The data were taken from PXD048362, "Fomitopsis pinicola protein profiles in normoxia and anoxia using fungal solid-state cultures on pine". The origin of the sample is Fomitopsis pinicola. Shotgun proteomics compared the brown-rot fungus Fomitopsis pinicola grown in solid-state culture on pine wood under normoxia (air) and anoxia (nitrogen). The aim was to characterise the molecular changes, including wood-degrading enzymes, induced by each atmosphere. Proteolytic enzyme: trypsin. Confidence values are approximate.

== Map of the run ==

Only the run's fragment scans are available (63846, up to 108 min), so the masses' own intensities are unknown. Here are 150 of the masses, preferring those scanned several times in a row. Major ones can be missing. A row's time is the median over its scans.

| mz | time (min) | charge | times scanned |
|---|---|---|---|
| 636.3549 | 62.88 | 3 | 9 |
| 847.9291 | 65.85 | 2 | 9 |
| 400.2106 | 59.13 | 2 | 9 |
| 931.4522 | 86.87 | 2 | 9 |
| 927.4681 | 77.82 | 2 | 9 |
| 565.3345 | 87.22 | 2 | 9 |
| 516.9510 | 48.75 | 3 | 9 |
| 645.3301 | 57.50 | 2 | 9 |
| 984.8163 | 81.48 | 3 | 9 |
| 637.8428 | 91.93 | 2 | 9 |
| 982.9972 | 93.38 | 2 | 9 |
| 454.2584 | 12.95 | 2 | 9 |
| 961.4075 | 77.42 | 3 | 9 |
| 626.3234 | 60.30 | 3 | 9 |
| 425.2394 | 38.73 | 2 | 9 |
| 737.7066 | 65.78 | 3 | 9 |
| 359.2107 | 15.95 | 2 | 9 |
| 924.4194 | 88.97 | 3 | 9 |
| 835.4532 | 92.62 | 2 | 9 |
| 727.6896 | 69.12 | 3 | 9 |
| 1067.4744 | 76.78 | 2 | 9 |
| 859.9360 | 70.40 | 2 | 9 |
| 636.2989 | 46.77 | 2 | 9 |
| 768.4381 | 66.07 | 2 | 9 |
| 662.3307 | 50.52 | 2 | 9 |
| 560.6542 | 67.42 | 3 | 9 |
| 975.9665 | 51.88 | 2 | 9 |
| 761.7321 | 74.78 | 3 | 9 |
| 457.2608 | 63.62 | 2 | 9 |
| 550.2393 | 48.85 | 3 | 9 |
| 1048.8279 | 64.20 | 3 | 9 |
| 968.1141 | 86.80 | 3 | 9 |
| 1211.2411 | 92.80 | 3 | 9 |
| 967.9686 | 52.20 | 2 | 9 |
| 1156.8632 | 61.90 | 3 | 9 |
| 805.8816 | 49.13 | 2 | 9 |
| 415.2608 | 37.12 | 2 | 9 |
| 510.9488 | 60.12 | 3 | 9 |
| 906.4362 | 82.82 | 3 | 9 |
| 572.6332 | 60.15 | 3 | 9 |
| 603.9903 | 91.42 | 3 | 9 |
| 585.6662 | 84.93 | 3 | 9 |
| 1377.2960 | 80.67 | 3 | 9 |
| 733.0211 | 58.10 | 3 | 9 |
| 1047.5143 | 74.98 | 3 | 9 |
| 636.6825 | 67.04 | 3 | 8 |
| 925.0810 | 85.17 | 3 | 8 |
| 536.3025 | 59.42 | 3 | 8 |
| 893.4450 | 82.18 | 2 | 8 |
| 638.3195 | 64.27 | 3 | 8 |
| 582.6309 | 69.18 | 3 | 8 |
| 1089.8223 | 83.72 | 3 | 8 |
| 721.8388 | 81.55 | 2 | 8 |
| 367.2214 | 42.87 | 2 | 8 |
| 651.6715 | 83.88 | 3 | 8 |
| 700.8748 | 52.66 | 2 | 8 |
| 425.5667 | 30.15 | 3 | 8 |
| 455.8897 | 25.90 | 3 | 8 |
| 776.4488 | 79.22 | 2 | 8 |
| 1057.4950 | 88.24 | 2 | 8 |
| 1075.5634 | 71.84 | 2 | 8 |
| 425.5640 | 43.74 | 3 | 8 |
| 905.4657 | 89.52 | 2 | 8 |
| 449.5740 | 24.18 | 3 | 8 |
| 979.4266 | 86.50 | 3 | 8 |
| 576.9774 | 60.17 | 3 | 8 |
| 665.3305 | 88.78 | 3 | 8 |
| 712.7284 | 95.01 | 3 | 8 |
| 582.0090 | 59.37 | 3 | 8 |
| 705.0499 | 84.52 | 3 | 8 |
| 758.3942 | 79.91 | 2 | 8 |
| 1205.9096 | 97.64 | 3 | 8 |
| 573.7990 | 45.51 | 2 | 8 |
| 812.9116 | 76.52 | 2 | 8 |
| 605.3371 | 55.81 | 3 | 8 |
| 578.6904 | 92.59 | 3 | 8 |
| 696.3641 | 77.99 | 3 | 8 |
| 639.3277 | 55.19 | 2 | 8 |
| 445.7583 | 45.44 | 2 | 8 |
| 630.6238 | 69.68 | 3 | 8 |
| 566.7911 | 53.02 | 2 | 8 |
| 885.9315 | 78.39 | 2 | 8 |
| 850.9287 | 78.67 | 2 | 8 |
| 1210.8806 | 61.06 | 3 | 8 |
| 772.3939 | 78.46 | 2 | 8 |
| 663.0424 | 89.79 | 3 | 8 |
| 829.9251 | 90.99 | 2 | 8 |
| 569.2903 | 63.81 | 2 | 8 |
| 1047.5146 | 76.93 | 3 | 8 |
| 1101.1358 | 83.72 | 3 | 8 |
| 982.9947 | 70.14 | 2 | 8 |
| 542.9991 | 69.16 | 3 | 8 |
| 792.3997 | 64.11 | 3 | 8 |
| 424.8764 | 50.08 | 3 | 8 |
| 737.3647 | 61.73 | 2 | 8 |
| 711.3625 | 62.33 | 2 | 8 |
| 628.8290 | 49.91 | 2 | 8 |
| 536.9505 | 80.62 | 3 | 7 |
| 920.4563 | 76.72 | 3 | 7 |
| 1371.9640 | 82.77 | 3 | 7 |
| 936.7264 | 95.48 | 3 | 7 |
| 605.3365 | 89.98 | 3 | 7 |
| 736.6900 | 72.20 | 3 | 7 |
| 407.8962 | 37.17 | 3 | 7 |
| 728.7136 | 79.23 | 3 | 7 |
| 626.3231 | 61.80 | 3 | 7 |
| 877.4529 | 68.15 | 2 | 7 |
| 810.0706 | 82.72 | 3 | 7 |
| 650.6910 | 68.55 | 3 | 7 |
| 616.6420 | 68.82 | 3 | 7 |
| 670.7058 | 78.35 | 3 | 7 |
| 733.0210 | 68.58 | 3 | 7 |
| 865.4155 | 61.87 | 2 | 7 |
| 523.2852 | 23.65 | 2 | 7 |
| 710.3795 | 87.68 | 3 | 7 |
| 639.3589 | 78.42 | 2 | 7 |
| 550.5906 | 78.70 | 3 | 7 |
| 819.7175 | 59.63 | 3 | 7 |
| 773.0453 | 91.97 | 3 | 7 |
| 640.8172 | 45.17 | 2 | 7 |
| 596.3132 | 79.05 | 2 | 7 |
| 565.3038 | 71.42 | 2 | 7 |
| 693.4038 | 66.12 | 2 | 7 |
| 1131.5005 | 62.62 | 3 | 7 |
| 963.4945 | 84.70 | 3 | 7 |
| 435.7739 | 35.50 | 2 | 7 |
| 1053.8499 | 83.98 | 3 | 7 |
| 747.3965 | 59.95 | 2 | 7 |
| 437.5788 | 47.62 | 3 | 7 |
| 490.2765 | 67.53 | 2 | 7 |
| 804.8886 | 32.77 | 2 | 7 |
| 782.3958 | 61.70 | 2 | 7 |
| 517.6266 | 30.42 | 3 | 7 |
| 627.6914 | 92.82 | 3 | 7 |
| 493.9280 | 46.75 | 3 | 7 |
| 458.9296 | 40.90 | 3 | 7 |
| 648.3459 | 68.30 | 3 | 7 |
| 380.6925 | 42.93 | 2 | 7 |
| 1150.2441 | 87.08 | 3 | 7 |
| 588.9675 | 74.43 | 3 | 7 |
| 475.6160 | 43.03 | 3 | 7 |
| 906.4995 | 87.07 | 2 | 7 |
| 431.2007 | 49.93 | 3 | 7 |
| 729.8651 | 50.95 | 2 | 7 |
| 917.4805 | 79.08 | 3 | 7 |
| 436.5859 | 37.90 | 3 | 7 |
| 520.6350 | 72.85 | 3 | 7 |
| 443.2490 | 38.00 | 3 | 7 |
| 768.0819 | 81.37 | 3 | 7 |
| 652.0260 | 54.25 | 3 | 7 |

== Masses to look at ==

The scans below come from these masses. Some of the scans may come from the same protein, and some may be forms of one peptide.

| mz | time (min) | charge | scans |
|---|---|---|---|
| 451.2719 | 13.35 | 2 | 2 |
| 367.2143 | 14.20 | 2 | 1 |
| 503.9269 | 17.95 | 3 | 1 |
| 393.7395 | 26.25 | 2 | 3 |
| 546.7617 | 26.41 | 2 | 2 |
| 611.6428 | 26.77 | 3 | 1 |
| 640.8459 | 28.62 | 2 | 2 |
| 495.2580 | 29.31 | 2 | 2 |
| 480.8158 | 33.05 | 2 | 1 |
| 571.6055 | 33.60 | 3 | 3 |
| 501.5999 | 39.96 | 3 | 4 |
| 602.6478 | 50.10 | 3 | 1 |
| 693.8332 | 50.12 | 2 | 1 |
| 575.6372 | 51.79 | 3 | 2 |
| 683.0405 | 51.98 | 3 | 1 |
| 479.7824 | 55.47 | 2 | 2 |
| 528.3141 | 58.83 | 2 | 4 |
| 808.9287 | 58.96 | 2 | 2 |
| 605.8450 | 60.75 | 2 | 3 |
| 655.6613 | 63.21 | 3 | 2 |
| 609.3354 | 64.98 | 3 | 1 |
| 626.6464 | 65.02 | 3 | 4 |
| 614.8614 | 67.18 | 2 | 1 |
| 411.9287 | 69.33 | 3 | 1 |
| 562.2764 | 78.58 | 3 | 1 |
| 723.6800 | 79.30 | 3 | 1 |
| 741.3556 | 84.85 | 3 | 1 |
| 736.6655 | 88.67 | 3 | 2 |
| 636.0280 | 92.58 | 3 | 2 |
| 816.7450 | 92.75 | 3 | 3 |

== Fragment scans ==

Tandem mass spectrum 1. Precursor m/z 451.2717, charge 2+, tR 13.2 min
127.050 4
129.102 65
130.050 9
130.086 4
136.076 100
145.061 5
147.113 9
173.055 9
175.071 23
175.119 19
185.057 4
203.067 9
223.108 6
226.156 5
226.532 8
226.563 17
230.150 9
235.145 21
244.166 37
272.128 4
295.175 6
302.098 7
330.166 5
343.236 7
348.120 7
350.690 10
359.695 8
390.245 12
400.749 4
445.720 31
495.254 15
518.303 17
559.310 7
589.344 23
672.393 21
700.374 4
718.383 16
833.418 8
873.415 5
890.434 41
Peaks accounted for: y1 +K = 147.113; y2 +P = 244.166; y6 = 672.393; y7++ +K = 400.749; b2 +TK = 230.150; b3 +L = 343.236; b5 +SE = 559.310; y1-H2O = 129.102; y1-NH3 = 130.086; y2-H2O = 226.156
Putative peptide: TKLSEVPK
Confidence: very strong
Competing matches: none
From: Beta-mannosidase B (FOMPIDRAFT_49536, S8EJV5, Fomitopsis schrenkii)

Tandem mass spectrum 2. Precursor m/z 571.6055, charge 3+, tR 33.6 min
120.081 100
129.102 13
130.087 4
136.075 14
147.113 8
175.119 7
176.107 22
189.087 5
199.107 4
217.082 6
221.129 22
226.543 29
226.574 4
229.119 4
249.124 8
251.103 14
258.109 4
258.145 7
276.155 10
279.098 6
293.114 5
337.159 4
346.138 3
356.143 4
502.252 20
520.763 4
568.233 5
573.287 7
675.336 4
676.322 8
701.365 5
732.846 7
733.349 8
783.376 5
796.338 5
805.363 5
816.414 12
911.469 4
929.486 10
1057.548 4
Peaks accounted for: y1 +K = 147.113; y2 +E = 276.155; y4 +PE = 502.252; y5 +A = 573.287; y7 +DK = 816.414; y8 +I = 929.486; y9 +Q = 1057.548; y11++ +YE = 675.336; y12++ +D = 732.846; y13++ +T = 783.376; b2 +FT = 249.124; y1-H2O = 129.102; y1-NH3 = 130.087; y2-H2O = 258.145; y9-NH3++ = 520.763; b3-H2O = 346.138; a2 = 221.129; internal TD-CO = 189.087; internal TD = 217.082; internal ID = 229.119; internal DY-CO = 251.103; internal EQ = 258.109; internal DY = 279.098; internal YE = 293.114; internal PEE = 356.143; imm(F) = 120.081; imm(Y) = 136.075; y12++ isotope = 733.349
Putative peptide: FTDYEQIDKAPEEK
Confidence: very strong
Competing matches: none
From: Elongation factor Tu (FOMPIDRAFT_1022100, S8G0Q5, Fomitopsis schrenkii)

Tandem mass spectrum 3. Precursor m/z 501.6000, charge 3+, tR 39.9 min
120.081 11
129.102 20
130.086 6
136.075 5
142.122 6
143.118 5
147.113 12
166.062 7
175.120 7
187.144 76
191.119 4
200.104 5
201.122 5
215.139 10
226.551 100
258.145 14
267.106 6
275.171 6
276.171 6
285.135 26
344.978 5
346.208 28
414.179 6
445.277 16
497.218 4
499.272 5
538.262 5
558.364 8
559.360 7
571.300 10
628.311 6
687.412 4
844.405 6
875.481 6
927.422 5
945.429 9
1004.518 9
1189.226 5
Peaks accounted for: y1 +K = 147.113; y2 +Q = 275.171; y3 +A = 346.208; y4 +V = 445.277; y5 +L = 558.364; y6 +E = 687.412; y8 +TS = 875.481; y9 +E = 1004.518; y10++ +H = 571.300; b2 +TI = 215.139; b4 +FH = 499.272; b5 +E = 628.311; b8 +TSE = 945.429; y1-H2O = 129.102; y1-NH3 = 130.086; y2-NH3 = 258.145; b8-H2O = 927.422; a2 = 187.144; internal AQ = 200.104; internal HE = 267.106; internal FH = 285.135; internal FHE = 414.179; imm(F) = 120.081
Putative peptide: TIFHETSELVAQK
Confidence: very strong
Competing matches: none
From: Triosephosphate isomerase (FOMPIDRAFT_1057692, S8FUL8, Fomitopsis schrenkii)

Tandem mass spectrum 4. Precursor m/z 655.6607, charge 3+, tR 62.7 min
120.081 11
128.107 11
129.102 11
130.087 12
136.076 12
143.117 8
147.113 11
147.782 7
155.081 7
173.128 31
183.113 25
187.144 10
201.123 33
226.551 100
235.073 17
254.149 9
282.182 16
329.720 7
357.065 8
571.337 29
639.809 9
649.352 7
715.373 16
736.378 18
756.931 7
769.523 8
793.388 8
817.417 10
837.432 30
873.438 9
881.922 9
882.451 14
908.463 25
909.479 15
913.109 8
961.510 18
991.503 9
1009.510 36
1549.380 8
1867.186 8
Peaks accounted for: -
Putative peptide: unknown

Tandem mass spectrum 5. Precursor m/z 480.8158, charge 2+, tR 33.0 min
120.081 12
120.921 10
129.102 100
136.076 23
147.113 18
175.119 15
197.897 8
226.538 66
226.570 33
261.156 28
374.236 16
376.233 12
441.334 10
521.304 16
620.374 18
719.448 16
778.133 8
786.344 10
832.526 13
Peaks accounted for: y1 +K = 147.113; y2 +N = 261.156; y3 +I = 374.236; y4 +F = 521.304; y5 +V = 620.374; y6 +V = 719.448; y7 +L = 832.526; y1-H2O = 129.102; imm(F) = 120.081
Putative peptide: KLVVFINK
Confidence: very strong
Competing matches: none
From: Elongation factor Tu (FOMPIDRAFT_1022100, S8G0Q5, Fomitopsis schrenkii)

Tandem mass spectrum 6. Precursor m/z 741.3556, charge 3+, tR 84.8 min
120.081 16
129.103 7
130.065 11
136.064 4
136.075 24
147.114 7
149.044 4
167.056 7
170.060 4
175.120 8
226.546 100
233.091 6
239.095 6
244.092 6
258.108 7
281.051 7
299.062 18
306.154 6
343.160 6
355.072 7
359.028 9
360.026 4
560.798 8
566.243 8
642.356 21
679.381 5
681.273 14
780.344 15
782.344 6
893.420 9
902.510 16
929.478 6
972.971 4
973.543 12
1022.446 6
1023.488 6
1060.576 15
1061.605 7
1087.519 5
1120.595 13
Peaks accounted for: y1 +R = 175.120; y2 +M = 306.154; y4 +ME = 566.243; y5 +D = 681.273; y6 +V = 780.344; y7 +L = 893.420; y8 +E = 1022.446; b3 +VDQ = 343.160; b9 = 1087.519
Putative peptide: VDQIQDKEMLELVDMEMR
Confidence: very strong
Competing matches: none
From: Elongation factor Tu (FOMPIDRAFT_1022100, S8G0Q5, Fomitopsis schrenkii)

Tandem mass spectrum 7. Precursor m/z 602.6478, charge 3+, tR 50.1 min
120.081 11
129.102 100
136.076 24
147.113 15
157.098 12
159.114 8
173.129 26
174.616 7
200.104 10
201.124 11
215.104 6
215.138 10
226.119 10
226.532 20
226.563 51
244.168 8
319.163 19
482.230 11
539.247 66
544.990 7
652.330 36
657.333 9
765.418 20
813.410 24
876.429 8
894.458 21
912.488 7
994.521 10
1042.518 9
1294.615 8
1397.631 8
Peaks accounted for: y1 +K = 147.113; y3 +GD = 319.163; y4 +Y = 482.230; y5 +G = 539.247; y6 +I = 652.330; y7 +I = 765.418; y8 +E = 894.458; y12 = 1294.615; b2 +GV = 157.098; b8 = 813.410; b9 +V = 912.488; a2 = 129.102; imm(Y) = 136.076
Putative peptide: GVINKGDEVEIIGYGDK
Confidence: very strong
Competing matches: none
From: Elongation factor Tu (FOMPIDRAFT_1022100, S8G0Q5, Fomitopsis schrenkii)

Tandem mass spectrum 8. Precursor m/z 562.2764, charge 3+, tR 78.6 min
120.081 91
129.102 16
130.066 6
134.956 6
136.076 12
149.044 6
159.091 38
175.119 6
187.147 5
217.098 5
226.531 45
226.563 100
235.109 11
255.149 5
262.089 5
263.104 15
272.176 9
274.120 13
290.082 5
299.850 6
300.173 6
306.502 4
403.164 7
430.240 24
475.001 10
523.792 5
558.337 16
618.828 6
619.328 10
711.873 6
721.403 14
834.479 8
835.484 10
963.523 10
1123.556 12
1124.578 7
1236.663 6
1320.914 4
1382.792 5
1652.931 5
Peaks accounted for: y1 +R = 175.119; y4 +PAS = 430.240; y5 +K = 558.337; y6 +Y = 721.403; y7 +L = 834.479; y8 +E = 963.523; y9 +C[Carbamidomethyl] = 1123.556; y10 +L = 1236.663; y10++ = 618.828; y11++ +W = 711.873; b2 +FD = 263.104; a2 = 235.109; internal WL-CO = 272.176; internal LC[Carbamidomethyl] = 274.120; internal C[Carbamidomethyl]E = 290.082; internal WL = 300.173; internal LC[Carbamidomethyl]E = 403.164; imm(F) = 120.081; imm(Y) = 136.076; imm(W) = 159.091
Putative peptide: FDWLC[Carbamidomethyl]ELYKPASR
Confidence: very strong
Competing matches: none
From: Obg-like ATPase 1 (DAEQUDRAFT_715835, A0A165MMD1, Daedalea quercina)

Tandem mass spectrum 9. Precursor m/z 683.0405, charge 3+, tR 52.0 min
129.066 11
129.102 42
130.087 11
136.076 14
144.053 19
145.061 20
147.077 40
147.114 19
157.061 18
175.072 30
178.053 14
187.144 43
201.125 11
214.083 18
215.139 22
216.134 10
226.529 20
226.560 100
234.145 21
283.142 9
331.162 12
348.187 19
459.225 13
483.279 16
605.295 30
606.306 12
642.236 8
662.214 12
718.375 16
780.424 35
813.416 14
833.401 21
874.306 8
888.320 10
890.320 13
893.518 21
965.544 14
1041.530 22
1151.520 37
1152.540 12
Relative to scan 7, this peptide measures about 241.18 Da heavier. The peaks in common include that scan's b8 and y1. Shifted by that mass: that scan's y5 to 780.424 (y7 here), y6 to 893.518 (y8 here).
Peaks accounted for: y1 +K = 147.114; y7 = 780.424; y8 +I = 893.518; b8 = 813.416; b10 +VE = 1041.530; y1-NH3 = 130.087; a2 = 129.102; imm(Y) = 136.076
Putative peptide: GVINKGDEVEIIGYGDKLK
Confidence: strong
Competing matches: none
From: Elongation factor Tu (FOMPIDRAFT_1022100, S8G0Q5, Fomitopsis schrenkii)

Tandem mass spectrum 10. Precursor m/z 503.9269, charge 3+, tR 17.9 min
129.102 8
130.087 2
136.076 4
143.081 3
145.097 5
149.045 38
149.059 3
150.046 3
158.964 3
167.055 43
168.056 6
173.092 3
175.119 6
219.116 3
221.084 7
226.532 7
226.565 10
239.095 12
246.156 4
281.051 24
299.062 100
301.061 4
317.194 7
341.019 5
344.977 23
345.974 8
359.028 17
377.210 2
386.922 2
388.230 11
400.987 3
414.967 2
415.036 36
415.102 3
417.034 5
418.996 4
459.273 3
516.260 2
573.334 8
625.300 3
Peaks accounted for: y1 +R = 175.119; y3 +TT = 377.210; y5 +PV = 573.334; b2 +TA = 173.092; b6 = 625.300; a2 = 145.097
Putative peptide: TALSHDPSQPVTTR
Confidence: strong
Competing matches: none
From: MoaB/Mog domain-containing protein (FOMPIDRAFT_1037312, S8E1X7, Fomitopsis schrenkii)

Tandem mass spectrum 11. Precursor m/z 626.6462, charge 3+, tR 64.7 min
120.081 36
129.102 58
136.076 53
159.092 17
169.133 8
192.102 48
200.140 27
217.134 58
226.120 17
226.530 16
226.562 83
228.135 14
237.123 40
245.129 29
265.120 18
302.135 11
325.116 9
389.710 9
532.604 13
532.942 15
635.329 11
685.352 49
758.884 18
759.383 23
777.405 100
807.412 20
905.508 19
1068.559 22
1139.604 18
Peaks accounted for: y6 = 777.405; y7 +K = 905.508; y8 +Y = 1068.559; y9 +A = 1139.604; y11++ +TE = 685.352; y12++ +F = 758.884; y13++ +P = 807.412; b2 +YT = 265.120; a2 = 237.123; internal QV-CO = 200.140; internal PF-CO = 217.134; internal PQ = 226.120; internal QV = 228.135; internal PF = 245.129; internal TEA = 302.135; imm(F) = 120.081; imm(Y) = 136.076; y12++ isotope = 759.383
Putative peptide: YTPFTEAYKPQVFMR
Confidence: very strong
Competing matches: none
From: Elongation factor Tu (FOMPIDRAFT_1022100, S8G0Q5, Fomitopsis schrenkii)

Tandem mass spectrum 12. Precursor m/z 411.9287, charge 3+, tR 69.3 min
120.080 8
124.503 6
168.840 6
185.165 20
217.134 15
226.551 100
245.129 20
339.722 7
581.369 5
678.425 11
Peaks accounted for: y5 = 581.369; y6 +P = 678.425; y6++ = 339.722; a2 = 185.165; imm(F) = 120.080
Putative peptide: LVPFVPALHLK
Confidence: weak
Competing matches: none
From: N-acetyltransferase domain-containing protein (FOMPIDRAFT_1120717, S8FSQ3, Fomitopsis schrenkii), if the peptide is right

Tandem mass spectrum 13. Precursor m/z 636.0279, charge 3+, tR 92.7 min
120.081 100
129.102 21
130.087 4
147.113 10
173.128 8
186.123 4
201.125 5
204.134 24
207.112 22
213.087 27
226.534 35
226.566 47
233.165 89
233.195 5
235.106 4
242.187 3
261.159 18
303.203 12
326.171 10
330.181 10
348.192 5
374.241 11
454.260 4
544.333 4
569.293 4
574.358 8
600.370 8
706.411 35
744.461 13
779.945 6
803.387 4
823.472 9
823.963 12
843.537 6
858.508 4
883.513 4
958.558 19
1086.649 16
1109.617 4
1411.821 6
Peaks accounted for: y1 +K = 147.113; y2 +G = 204.134; y3 +V = 303.203; y4 +A = 374.241; y6 +SI = 574.358; y8 +GL = 744.461; y9 +V = 843.537; y10 +D = 958.558; y11 +K = 1086.649; y12++ +I = 600.370; y14 +PD = 1411.821; y14++ = 706.411; y15++ +F = 779.945; y16++ +S = 823.472; b2 +FI = 261.159; b3 +S = 348.192; y1-H2O = 129.102; y1-NH3 = 130.087; y2-H2O = 186.123; b3-H2O = 330.181; a2 = 233.165; internal IS-CO = 173.128; internal IS = 201.125; internal SF-CO = 207.112; internal PD = 213.087; internal SF = 235.106; internal IK = 242.187; internal PDI = 326.171; internal PDIKD = 569.293; imm(F) = 120.081
Putative peptide: FISFPDIKDVGLSIAVGK
Confidence: very strong
Competing matches: none
From: Beta-mannosidase B (FOMPIDRAFT_49536, S8EJV5, Fomitopsis schrenkii)

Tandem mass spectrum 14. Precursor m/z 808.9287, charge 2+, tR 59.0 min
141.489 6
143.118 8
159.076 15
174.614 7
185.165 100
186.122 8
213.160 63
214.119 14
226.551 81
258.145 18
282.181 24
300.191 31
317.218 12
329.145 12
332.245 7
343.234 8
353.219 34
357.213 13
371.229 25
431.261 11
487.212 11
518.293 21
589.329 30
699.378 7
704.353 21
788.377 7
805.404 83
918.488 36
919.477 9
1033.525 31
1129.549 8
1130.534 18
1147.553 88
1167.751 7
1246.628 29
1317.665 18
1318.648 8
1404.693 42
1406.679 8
Peaks accounted for: y3 +GLK = 317.218; y4 +N = 431.261; y5 +S = 518.293; y6 +A = 589.329; y7 +D = 704.353; y8 +T = 805.404; y9 +I = 918.488; y11 +ND = 1147.553; y12 +V = 1246.628; y13 +A = 1317.665; y14 +S = 1404.693; b2 +VI = 213.160; b3 +S = 300.191; b4 +A = 371.229; y8-NH3 = 788.377; y11-H2O = 1129.549; y11-NH3 = 1130.534; b3-H2O = 282.181; b4-H2O = 353.219; a2 = 185.165; a4 = 343.234; internal SA = 159.076; internal VN-CO = 186.122; internal VN = 214.119; internal SAV = 258.145; internal VND = 329.145
Putative peptide: VISAVNDITDASNGLK
Confidence: very strong
Competing matches: none
From: Phosphoglycerate mutase-like protein (FOMPIDRAFT_55544, S8EAL3, Fomitopsis schrenkii)

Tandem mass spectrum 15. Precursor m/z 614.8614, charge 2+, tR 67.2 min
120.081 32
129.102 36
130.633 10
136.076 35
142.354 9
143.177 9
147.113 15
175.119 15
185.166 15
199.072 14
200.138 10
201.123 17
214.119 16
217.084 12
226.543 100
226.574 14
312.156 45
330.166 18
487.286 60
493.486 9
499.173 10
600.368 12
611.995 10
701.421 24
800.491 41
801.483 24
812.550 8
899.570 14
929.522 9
Peaks accounted for: y1 +K = 147.113; y5 = 487.286; y6 +L = 600.368; y7 +T = 701.421; y8 +V = 800.491; y9 +V = 899.570; b2 +DT = 217.084; b3 +L = 330.166; y1-H2O = 129.102; b2-H2O = 199.072; b3-H2O = 312.156
Putative peptide: DTLVVTLPGSVK
Confidence: very strong
Competing matches: none
From: MoaB/Mog domain-containing protein (FOMPIDRAFT_1037312, S8E1X7, Fomitopsis schrenkii)

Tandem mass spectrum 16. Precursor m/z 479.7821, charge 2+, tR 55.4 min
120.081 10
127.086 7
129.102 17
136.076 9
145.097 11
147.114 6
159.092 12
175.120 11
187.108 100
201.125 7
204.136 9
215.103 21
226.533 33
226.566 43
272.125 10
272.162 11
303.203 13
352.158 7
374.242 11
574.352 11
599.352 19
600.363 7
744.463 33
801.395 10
Compared with scan 13, this peptide measures about 947.51 Da lighter. Shared peaks include scan 13's y1, y2, y3, y4, y6 and y8.
Peaks accounted for: y1 +K = 147.114; y2 +G = 204.136; y3 +V = 303.203; y4 +A = 374.242; y6 +SI = 574.352; y8 +GL = 744.463; b2 +DV = 215.103; b3 +G = 272.125; y1-H2O = 129.102; a2 = 187.108; internal LS = 201.125; internal SIA = 272.162
Putative peptide: DVGLSIAVGK
Confidence: very strong
Competing matches: none
From: Beta-mannosidase B (FOMPIDRAFT_49536, S8EJV5, Fomitopsis schrenkii)

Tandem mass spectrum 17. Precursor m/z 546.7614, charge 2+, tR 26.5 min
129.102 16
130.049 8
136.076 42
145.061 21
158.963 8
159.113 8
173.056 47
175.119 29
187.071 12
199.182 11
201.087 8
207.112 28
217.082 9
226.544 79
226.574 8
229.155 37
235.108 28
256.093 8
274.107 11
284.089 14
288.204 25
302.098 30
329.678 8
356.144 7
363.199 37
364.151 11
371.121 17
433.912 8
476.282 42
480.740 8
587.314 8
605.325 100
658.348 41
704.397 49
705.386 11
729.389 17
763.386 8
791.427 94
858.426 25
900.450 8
Peaks accounted for: y1 +R = 175.119; y3 +ST = 363.199; y4 +L = 476.282; y5 +E = 605.325; y6 +V = 704.397; y7 +S = 791.427; b2 +DG = 173.056; b3 +E = 302.098; y5-H2O = 587.314; y9-NH3++ = 480.740; b3-H2O = 284.089; b4-H2O = 371.121; a2 = 145.061; a3 = 274.107; internal GE = 187.071; internal ES = 217.082
Putative peptide: DGESVELSTR
Confidence: very strong
Competing matches: none
From: Beta-mannosidase B (FOMPIDRAFT_49536, S8EJV5, Fomitopsis schrenkii)

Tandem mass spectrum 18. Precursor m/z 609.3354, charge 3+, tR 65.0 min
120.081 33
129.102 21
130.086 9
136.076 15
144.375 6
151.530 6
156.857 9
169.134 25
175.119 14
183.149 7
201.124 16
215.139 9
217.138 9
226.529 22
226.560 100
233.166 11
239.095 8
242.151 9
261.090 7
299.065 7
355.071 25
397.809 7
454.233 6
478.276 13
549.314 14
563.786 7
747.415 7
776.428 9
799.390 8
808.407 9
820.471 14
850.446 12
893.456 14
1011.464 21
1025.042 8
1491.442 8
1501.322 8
Peaks accounted for: y1 +R = 175.119; y4 +FVG = 478.276; y5 +A = 549.314; y8 +GTL = 820.471; b10 = 893.456; y16-NH3++ = 776.428; imm(F) = 120.081
Putative peptide: GTVLHAAGGEIGTLAFVGR
Confidence: strong
Competing matches: none
From: MoaB/Mog domain-containing protein (FOMPIDRAFT_1037312, S8E1X7, Fomitopsis schrenkii)

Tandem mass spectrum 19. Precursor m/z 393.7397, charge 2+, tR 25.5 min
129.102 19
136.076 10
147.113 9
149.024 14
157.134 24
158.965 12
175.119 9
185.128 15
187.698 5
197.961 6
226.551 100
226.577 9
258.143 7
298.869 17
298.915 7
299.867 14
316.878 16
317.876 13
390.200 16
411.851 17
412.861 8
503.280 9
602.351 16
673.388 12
Peaks accounted for: y1 +K = 147.113; y3 +NE = 390.200; y4 +L = 503.280; y5 +V = 602.351; y6 +A = 673.388; b2 +LA = 185.128; y1-H2O = 129.102; y2-H2O = 258.143; a2 = 157.134
Putative peptide: LAVLNEK
Confidence: weak
Competing matches: ALVDLQK [weak]
Different peptides fit this precursor.
From: trimethyllysine dioxygenase (FOMPIDRAFT_1024946, S8F7Q5, Fomitopsis schrenkii), if the peptide is right

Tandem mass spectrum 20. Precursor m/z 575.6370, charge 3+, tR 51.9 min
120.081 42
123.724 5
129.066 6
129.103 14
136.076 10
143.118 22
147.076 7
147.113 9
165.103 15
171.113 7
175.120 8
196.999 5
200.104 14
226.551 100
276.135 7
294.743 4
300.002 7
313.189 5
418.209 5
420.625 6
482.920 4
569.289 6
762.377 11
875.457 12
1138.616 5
Peaks accounted for: y1 +R = 175.120; y4 +EGG = 418.209; y7 +TKD = 762.377; y8 +L = 875.457; y10++ +YV = 569.289; b2 +FQ = 276.135; internal AQI = 313.189; imm(F) = 120.081; imm(Y) = 136.076
Putative peptide: FQAQIYVLTKDEGGR
Confidence: strong
Competing matches: none
From: Elongation factor Tu (FOMPIDRAFT_1022100, S8G0Q5, Fomitopsis schrenkii)

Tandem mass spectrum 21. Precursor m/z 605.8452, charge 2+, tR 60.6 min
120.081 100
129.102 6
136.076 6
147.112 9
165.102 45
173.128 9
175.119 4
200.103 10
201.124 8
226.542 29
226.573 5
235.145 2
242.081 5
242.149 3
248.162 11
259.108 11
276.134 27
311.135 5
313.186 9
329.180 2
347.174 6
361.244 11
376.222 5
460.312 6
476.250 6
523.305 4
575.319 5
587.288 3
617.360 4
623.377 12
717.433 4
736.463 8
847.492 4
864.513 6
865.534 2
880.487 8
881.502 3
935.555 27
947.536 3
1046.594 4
Against scan 20, this peptide measures about 514.21 Da lighter. Shared peaks include that scan's b2. Shifted by that mass: that scan's y7 to 248.162 (y2 here), y8 to 361.244 (y3 here).
Peaks accounted for: y1 +K = 147.112; y2 +T = 248.162; y3 +L = 361.244; y4 +V = 460.312; y5 +Y = 623.377; y6 +I = 736.463; y7 +Q = 864.513; y8 +A = 935.555; b2 +FQ = 276.134; b3 +A = 347.174; y1-H2O = 129.102; y7-NH3 = 847.492; y9-NH3 = 1046.594; y9-H2O++ = 523.305; b2-NH3 = 259.108; internal QA = 200.103; internal QI = 242.149; internal AQI = 313.186; internal IYV = 376.222; internal AQIY = 476.250; imm(F) = 120.081; imm(Y) = 136.076
Putative peptide: FQAQIYVLTK
Confidence: very strong
Competing matches: none
From: Elongation factor Tu (FOMPIDRAFT_1022100, S8G0Q5, Fomitopsis schrenkii)

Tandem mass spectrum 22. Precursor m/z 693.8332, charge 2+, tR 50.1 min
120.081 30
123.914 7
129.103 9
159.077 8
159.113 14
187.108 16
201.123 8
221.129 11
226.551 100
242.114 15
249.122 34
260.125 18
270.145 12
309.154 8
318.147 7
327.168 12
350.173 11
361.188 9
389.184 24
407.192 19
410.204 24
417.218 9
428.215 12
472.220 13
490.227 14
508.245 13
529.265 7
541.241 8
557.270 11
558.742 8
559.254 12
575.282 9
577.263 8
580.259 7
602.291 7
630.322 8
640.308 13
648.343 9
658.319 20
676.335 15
Peaks accounted for: y3 +DAR = 361.188; y4 +E = 490.227; y5 +S = 577.263; y6 +V = 676.335; y12++ = 658.319; b2 +AS = 159.077; y4-H2O = 472.220; y5-H2O = 559.254
Putative peptide: ASINNPNVSEDAR
Confidence: very strong
Competing matches: none
From: Conidiation protein 6 (FOMPIDRAFT_1055419, S8F517, Fomitopsis schrenkii)

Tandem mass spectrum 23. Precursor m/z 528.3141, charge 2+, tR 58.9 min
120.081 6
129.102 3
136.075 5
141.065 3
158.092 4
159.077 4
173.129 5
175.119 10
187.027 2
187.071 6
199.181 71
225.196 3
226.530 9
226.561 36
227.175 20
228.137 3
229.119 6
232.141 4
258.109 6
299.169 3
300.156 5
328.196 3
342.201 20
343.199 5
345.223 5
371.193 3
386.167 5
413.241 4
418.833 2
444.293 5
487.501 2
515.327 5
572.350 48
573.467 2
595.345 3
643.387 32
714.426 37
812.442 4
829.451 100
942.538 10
Peaks accounted for: y1 +R = 175.119; y2 +G = 232.141; y3 +L = 345.223; y4 +V = 444.293; y5 +A = 515.327; y6 +G = 572.350; y7 +A = 643.387; y8 +A = 714.426; y9 +D = 829.451; y10 +L = 942.538; b2 +LL = 227.175; b3 +D = 342.201; b4 +A = 413.241; y1-NH3 = 158.092; y3-NH3 = 328.196; a2 = 199.181; internal DA-CO = 159.077; internal DA = 187.071; internal LD = 229.119; internal DAA = 258.109; internal AGAV = 299.169; internal LDA = 300.156; internal LDAA = 371.193
Putative peptide: LLDAAGAVLGR
Confidence: very strong
Competing matches: none
From: Beta-mannosidase B (FOMPIDRAFT_49536, S8EJV5, Fomitopsis schrenkii)

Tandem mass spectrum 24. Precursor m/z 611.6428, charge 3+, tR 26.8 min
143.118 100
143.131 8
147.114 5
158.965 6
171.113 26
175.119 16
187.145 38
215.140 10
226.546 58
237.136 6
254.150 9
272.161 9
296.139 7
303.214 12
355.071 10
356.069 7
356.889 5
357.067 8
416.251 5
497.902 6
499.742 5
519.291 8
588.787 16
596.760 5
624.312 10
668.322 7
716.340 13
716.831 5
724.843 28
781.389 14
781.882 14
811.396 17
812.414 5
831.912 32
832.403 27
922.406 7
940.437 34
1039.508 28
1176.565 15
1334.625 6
Peaks accounted for: y1 +R = 175.119; y2 +K = 303.214; y4 +SE = 519.291; y6 +YE = 811.396; y7 +E = 940.437; y8 +V = 1039.508; y9 +H = 1176.565; y9++ = 588.787; y10++ +A = 624.312; y11 +S = 1334.625; y12++ +N = 724.843; y13++ +I = 781.389; y14++ +T = 831.912; b2 +GI = 171.113; b3 +T = 272.161; b3-H2O = 254.150; a2 = 143.118; internal IT-CO = 187.145; internal IT = 215.140; internal HV = 237.136
Putative peptide: GITINSAHVEYESEKR
Confidence: very strong
Competing matches: none
From: Elongation factor Tu (FOMPIDRAFT_1022100, S8G0Q5, Fomitopsis schrenkii)

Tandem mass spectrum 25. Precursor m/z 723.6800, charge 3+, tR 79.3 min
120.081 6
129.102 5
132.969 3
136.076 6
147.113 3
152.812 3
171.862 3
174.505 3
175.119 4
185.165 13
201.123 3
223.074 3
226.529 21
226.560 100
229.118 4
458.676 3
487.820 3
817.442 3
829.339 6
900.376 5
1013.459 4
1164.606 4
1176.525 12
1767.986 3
Peaks accounted for: y1 +R = 175.119; y7 = 829.339; y8 +A = 900.376; y9 +L = 1013.459; y10 +Y = 1176.525; a2 = 185.165; imm(F) = 120.081; imm(Y) = 136.076
Putative peptide: VLGEGGFSFVYLAEDEHSGR
Confidence: strong
Competing matches: none
From: non-specific serine/threonine protein kinase (DAEQUDRAFT_703314, A0A165TLF0, Daedalea quercina)

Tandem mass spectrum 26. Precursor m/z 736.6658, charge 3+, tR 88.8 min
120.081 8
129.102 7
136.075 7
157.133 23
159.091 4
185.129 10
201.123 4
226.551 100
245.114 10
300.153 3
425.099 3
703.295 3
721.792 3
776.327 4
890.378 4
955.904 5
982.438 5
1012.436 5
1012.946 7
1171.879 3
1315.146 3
Peaks accounted for: -
Putative peptide: no peptide assigned

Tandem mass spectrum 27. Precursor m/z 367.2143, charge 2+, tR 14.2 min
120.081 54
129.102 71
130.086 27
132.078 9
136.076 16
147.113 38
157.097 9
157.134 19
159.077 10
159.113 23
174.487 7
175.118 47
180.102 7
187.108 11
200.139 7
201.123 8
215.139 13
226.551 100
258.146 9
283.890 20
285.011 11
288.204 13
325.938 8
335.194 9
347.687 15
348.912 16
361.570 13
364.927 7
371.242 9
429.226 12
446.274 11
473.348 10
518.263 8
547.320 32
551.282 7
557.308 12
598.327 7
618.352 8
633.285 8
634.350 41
Peaks accounted for: -
Putative peptide: none found

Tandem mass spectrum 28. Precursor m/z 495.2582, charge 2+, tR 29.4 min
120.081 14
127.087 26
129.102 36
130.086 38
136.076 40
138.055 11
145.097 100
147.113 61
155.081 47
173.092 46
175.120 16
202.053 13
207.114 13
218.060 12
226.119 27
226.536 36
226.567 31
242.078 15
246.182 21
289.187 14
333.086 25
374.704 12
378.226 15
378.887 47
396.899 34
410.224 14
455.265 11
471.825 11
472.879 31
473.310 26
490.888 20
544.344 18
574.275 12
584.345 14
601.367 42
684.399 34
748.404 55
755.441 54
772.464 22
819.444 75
Peaks accounted for: y1 +K = 147.113; y3 +AA = 289.187; y5 +LA = 473.310; y6 +A = 544.344; y8 +DI = 772.464; b2 +GC[Carbamidomethyl] = 218.060; b3 +D = 333.086; y1-H2O = 129.102; y1-NH3 = 130.086
Putative peptide: GC[Carbamidomethyl]DIALAAAK
Confidence: very strong
Competing matches: none
From: Phosphoglycerate mutase-like protein (FOMPIDRAFT_55544, S8EAL3, Fomitopsis schrenkii)

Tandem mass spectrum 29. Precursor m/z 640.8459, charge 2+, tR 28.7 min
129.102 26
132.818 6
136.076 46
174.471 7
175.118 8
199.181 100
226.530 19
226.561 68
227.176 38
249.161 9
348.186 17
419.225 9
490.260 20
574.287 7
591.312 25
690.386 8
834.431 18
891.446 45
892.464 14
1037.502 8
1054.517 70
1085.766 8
Peaks accounted for: y3 +NSK = 348.186; y4 +A = 419.225; y5 +A = 490.260; y9 = 834.431; y10 +G = 891.446; y11 +Y = 1054.517; b2 +II = 227.176; b6 = 591.312; b7 +V = 690.386; y1-H2O = 129.102; y6-NH3 = 574.287; y11-NH3 = 1037.502; a2 = 199.181; imm(Y) = 136.076
Putative peptide: IIYGGSVTAANSK
Confidence: very strong
Competing matches: none
From: Triosephosphate isomerase (FOMPIDRAFT_1057692, S8FUL8, Fomitopsis schrenkii)

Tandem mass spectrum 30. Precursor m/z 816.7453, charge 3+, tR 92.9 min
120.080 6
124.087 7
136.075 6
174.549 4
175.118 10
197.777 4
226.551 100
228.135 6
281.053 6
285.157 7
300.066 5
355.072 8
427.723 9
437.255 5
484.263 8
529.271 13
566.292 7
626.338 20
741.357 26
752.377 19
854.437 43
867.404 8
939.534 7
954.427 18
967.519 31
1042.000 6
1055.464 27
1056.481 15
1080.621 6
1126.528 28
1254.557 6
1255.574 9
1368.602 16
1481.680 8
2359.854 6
Peaks accounted for: -
Putative peptide: none found

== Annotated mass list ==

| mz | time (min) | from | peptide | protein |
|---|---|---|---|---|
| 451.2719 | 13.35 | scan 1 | TKLSEVPK | Beta-mannosidase B (S8EJV5) |
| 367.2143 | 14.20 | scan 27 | not assigned | - |
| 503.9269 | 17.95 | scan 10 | TALSHDPSQPVTTR | MoaB/Mog domain-containing protein (S8E1X7) |
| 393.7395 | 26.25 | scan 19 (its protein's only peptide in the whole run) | LAVLNEK (uncertain) | trimethyllysine dioxygenase (S8F7Q5), if the peptide is right (rests on one peptide) |
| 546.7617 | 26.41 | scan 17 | DGESVELSTR | Beta-mannosidase B (S8EJV5) |
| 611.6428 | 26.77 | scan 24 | GITINSAHVEYESEKR | Elongation factor Tu (S8G0Q5) |
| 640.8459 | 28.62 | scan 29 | IIYGGSVTAANSK | Triosephosphate isomerase (S8FUL8) |
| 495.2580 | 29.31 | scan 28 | GC[Carbamidomethyl]DIALAAAK | Phosphoglycerate mutase-like protein (S8EAL3) |
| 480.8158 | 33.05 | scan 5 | KLVVFINK | Elongation factor Tu (S8G0Q5) |
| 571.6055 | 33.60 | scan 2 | FTDYEQIDKAPEEK | Elongation factor Tu (S8G0Q5) |
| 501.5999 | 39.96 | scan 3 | TIFHETSELVAQK | Triosephosphate isomerase (S8FUL8) |
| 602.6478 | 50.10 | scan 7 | GVINKGDEVEIIGYGDK | Elongation factor Tu (S8G0Q5) |
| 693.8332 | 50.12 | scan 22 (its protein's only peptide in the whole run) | ASINNPNVSEDAR | Conidiation protein 6 (S8F517) (rests on one peptide) |
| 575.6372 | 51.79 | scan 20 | FQAQIYVLTKDEGGR | Elongation factor Tu (S8G0Q5) |
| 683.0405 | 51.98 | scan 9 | GVINKGDEVEIIGYGDKLK | Elongation factor Tu (S8G0Q5) |
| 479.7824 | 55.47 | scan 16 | DVGLSIAVGK | Beta-mannosidase B (S8EJV5) |
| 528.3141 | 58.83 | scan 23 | LLDAAGAVLGR | Beta-mannosidase B (S8EJV5) |
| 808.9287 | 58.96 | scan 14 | VISAVNDITDASNGLK | Phosphoglycerate mutase-like protein (S8EAL3) |
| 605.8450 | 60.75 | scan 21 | FQAQIYVLTK | Elongation factor Tu (S8G0Q5) |
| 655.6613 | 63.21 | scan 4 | not assigned | - |
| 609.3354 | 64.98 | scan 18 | GTVLHAAGGEIGTLAFVGR | MoaB/Mog domain-containing protein (S8E1X7) |
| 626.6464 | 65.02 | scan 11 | YTPFTEAYKPQVFMR | Elongation factor Tu (S8G0Q5) |
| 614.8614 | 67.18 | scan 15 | DTLVVTLPGSVK | MoaB/Mog domain-containing protein (S8E1X7) |
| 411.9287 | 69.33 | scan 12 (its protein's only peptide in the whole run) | LVPFVPALHLK (uncertain) | N-acetyltransferase domain-containing protein (S8FSQ3), if the peptide is right (rests on one peptide) |
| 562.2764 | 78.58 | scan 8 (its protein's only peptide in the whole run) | FDWLC[Carbamidomethyl]ELYKPASR | Obg-like ATPase 1 (A0A165MMD1) (rests on one peptide) |
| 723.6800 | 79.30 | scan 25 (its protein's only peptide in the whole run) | VLGEGGFSFVYLAEDEHSGR | non-specific serine/threonine protein kinase (A0A165TLF0) (rests on one peptide) |
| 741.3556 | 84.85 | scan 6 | VDQIQDKEMLELVDMEMR | Elongation factor Tu (S8G0Q5) |
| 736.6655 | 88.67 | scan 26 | not assigned | - |
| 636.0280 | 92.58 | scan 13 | FISFPDIKDVGLSIAVGK | Beta-mannosidase B (S8EJV5) |
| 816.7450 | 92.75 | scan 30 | not assigned | - |

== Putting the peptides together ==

- Scans 1, 13, 16, 17 and 23: 5 peptides of Beta-mannosidase B (FOMPIDRAFT_49536, S8EJV5, Fomitopsis schrenkii). These scans cover residues 758-765, 773-783 and 793-820 of its 872 residues.
- Scans 2, 5, 6, 7, 9, 11, 20, 21 and 24: 9 peptides of Elongation factor Tu (FOMPIDRAFT_1022100, S8G0Q5, Fomitopsis schrenkii). These scans cover residues 105-118, 121-136, 191-216, 298-316 and 368-397 of its 464 residues.
- Scans 3 and 29: 2 peptides of Triosephosphate isomerase (FOMPIDRAFT_1057692, S8FUL8, Fomitopsis schrenkii). These scans cover residues 100-112 and 208-220 of its 252 residues.
- Scans 10, 15 and 18: 3 peptides of MoaB/Mog domain-containing protein (FOMPIDRAFT_1037312, S8E1X7, Fomitopsis schrenkii). These scans cover residues 124-135, 205-218 and 380-398 of its 652 residues.
- Scans 14 and 28: 2 peptides of Phosphoglycerate mutase-like protein (FOMPIDRAFT_55544, S8EAL3, Fomitopsis schrenkii). These scans cover residues 254-269 and 384-393 of its 477 residues.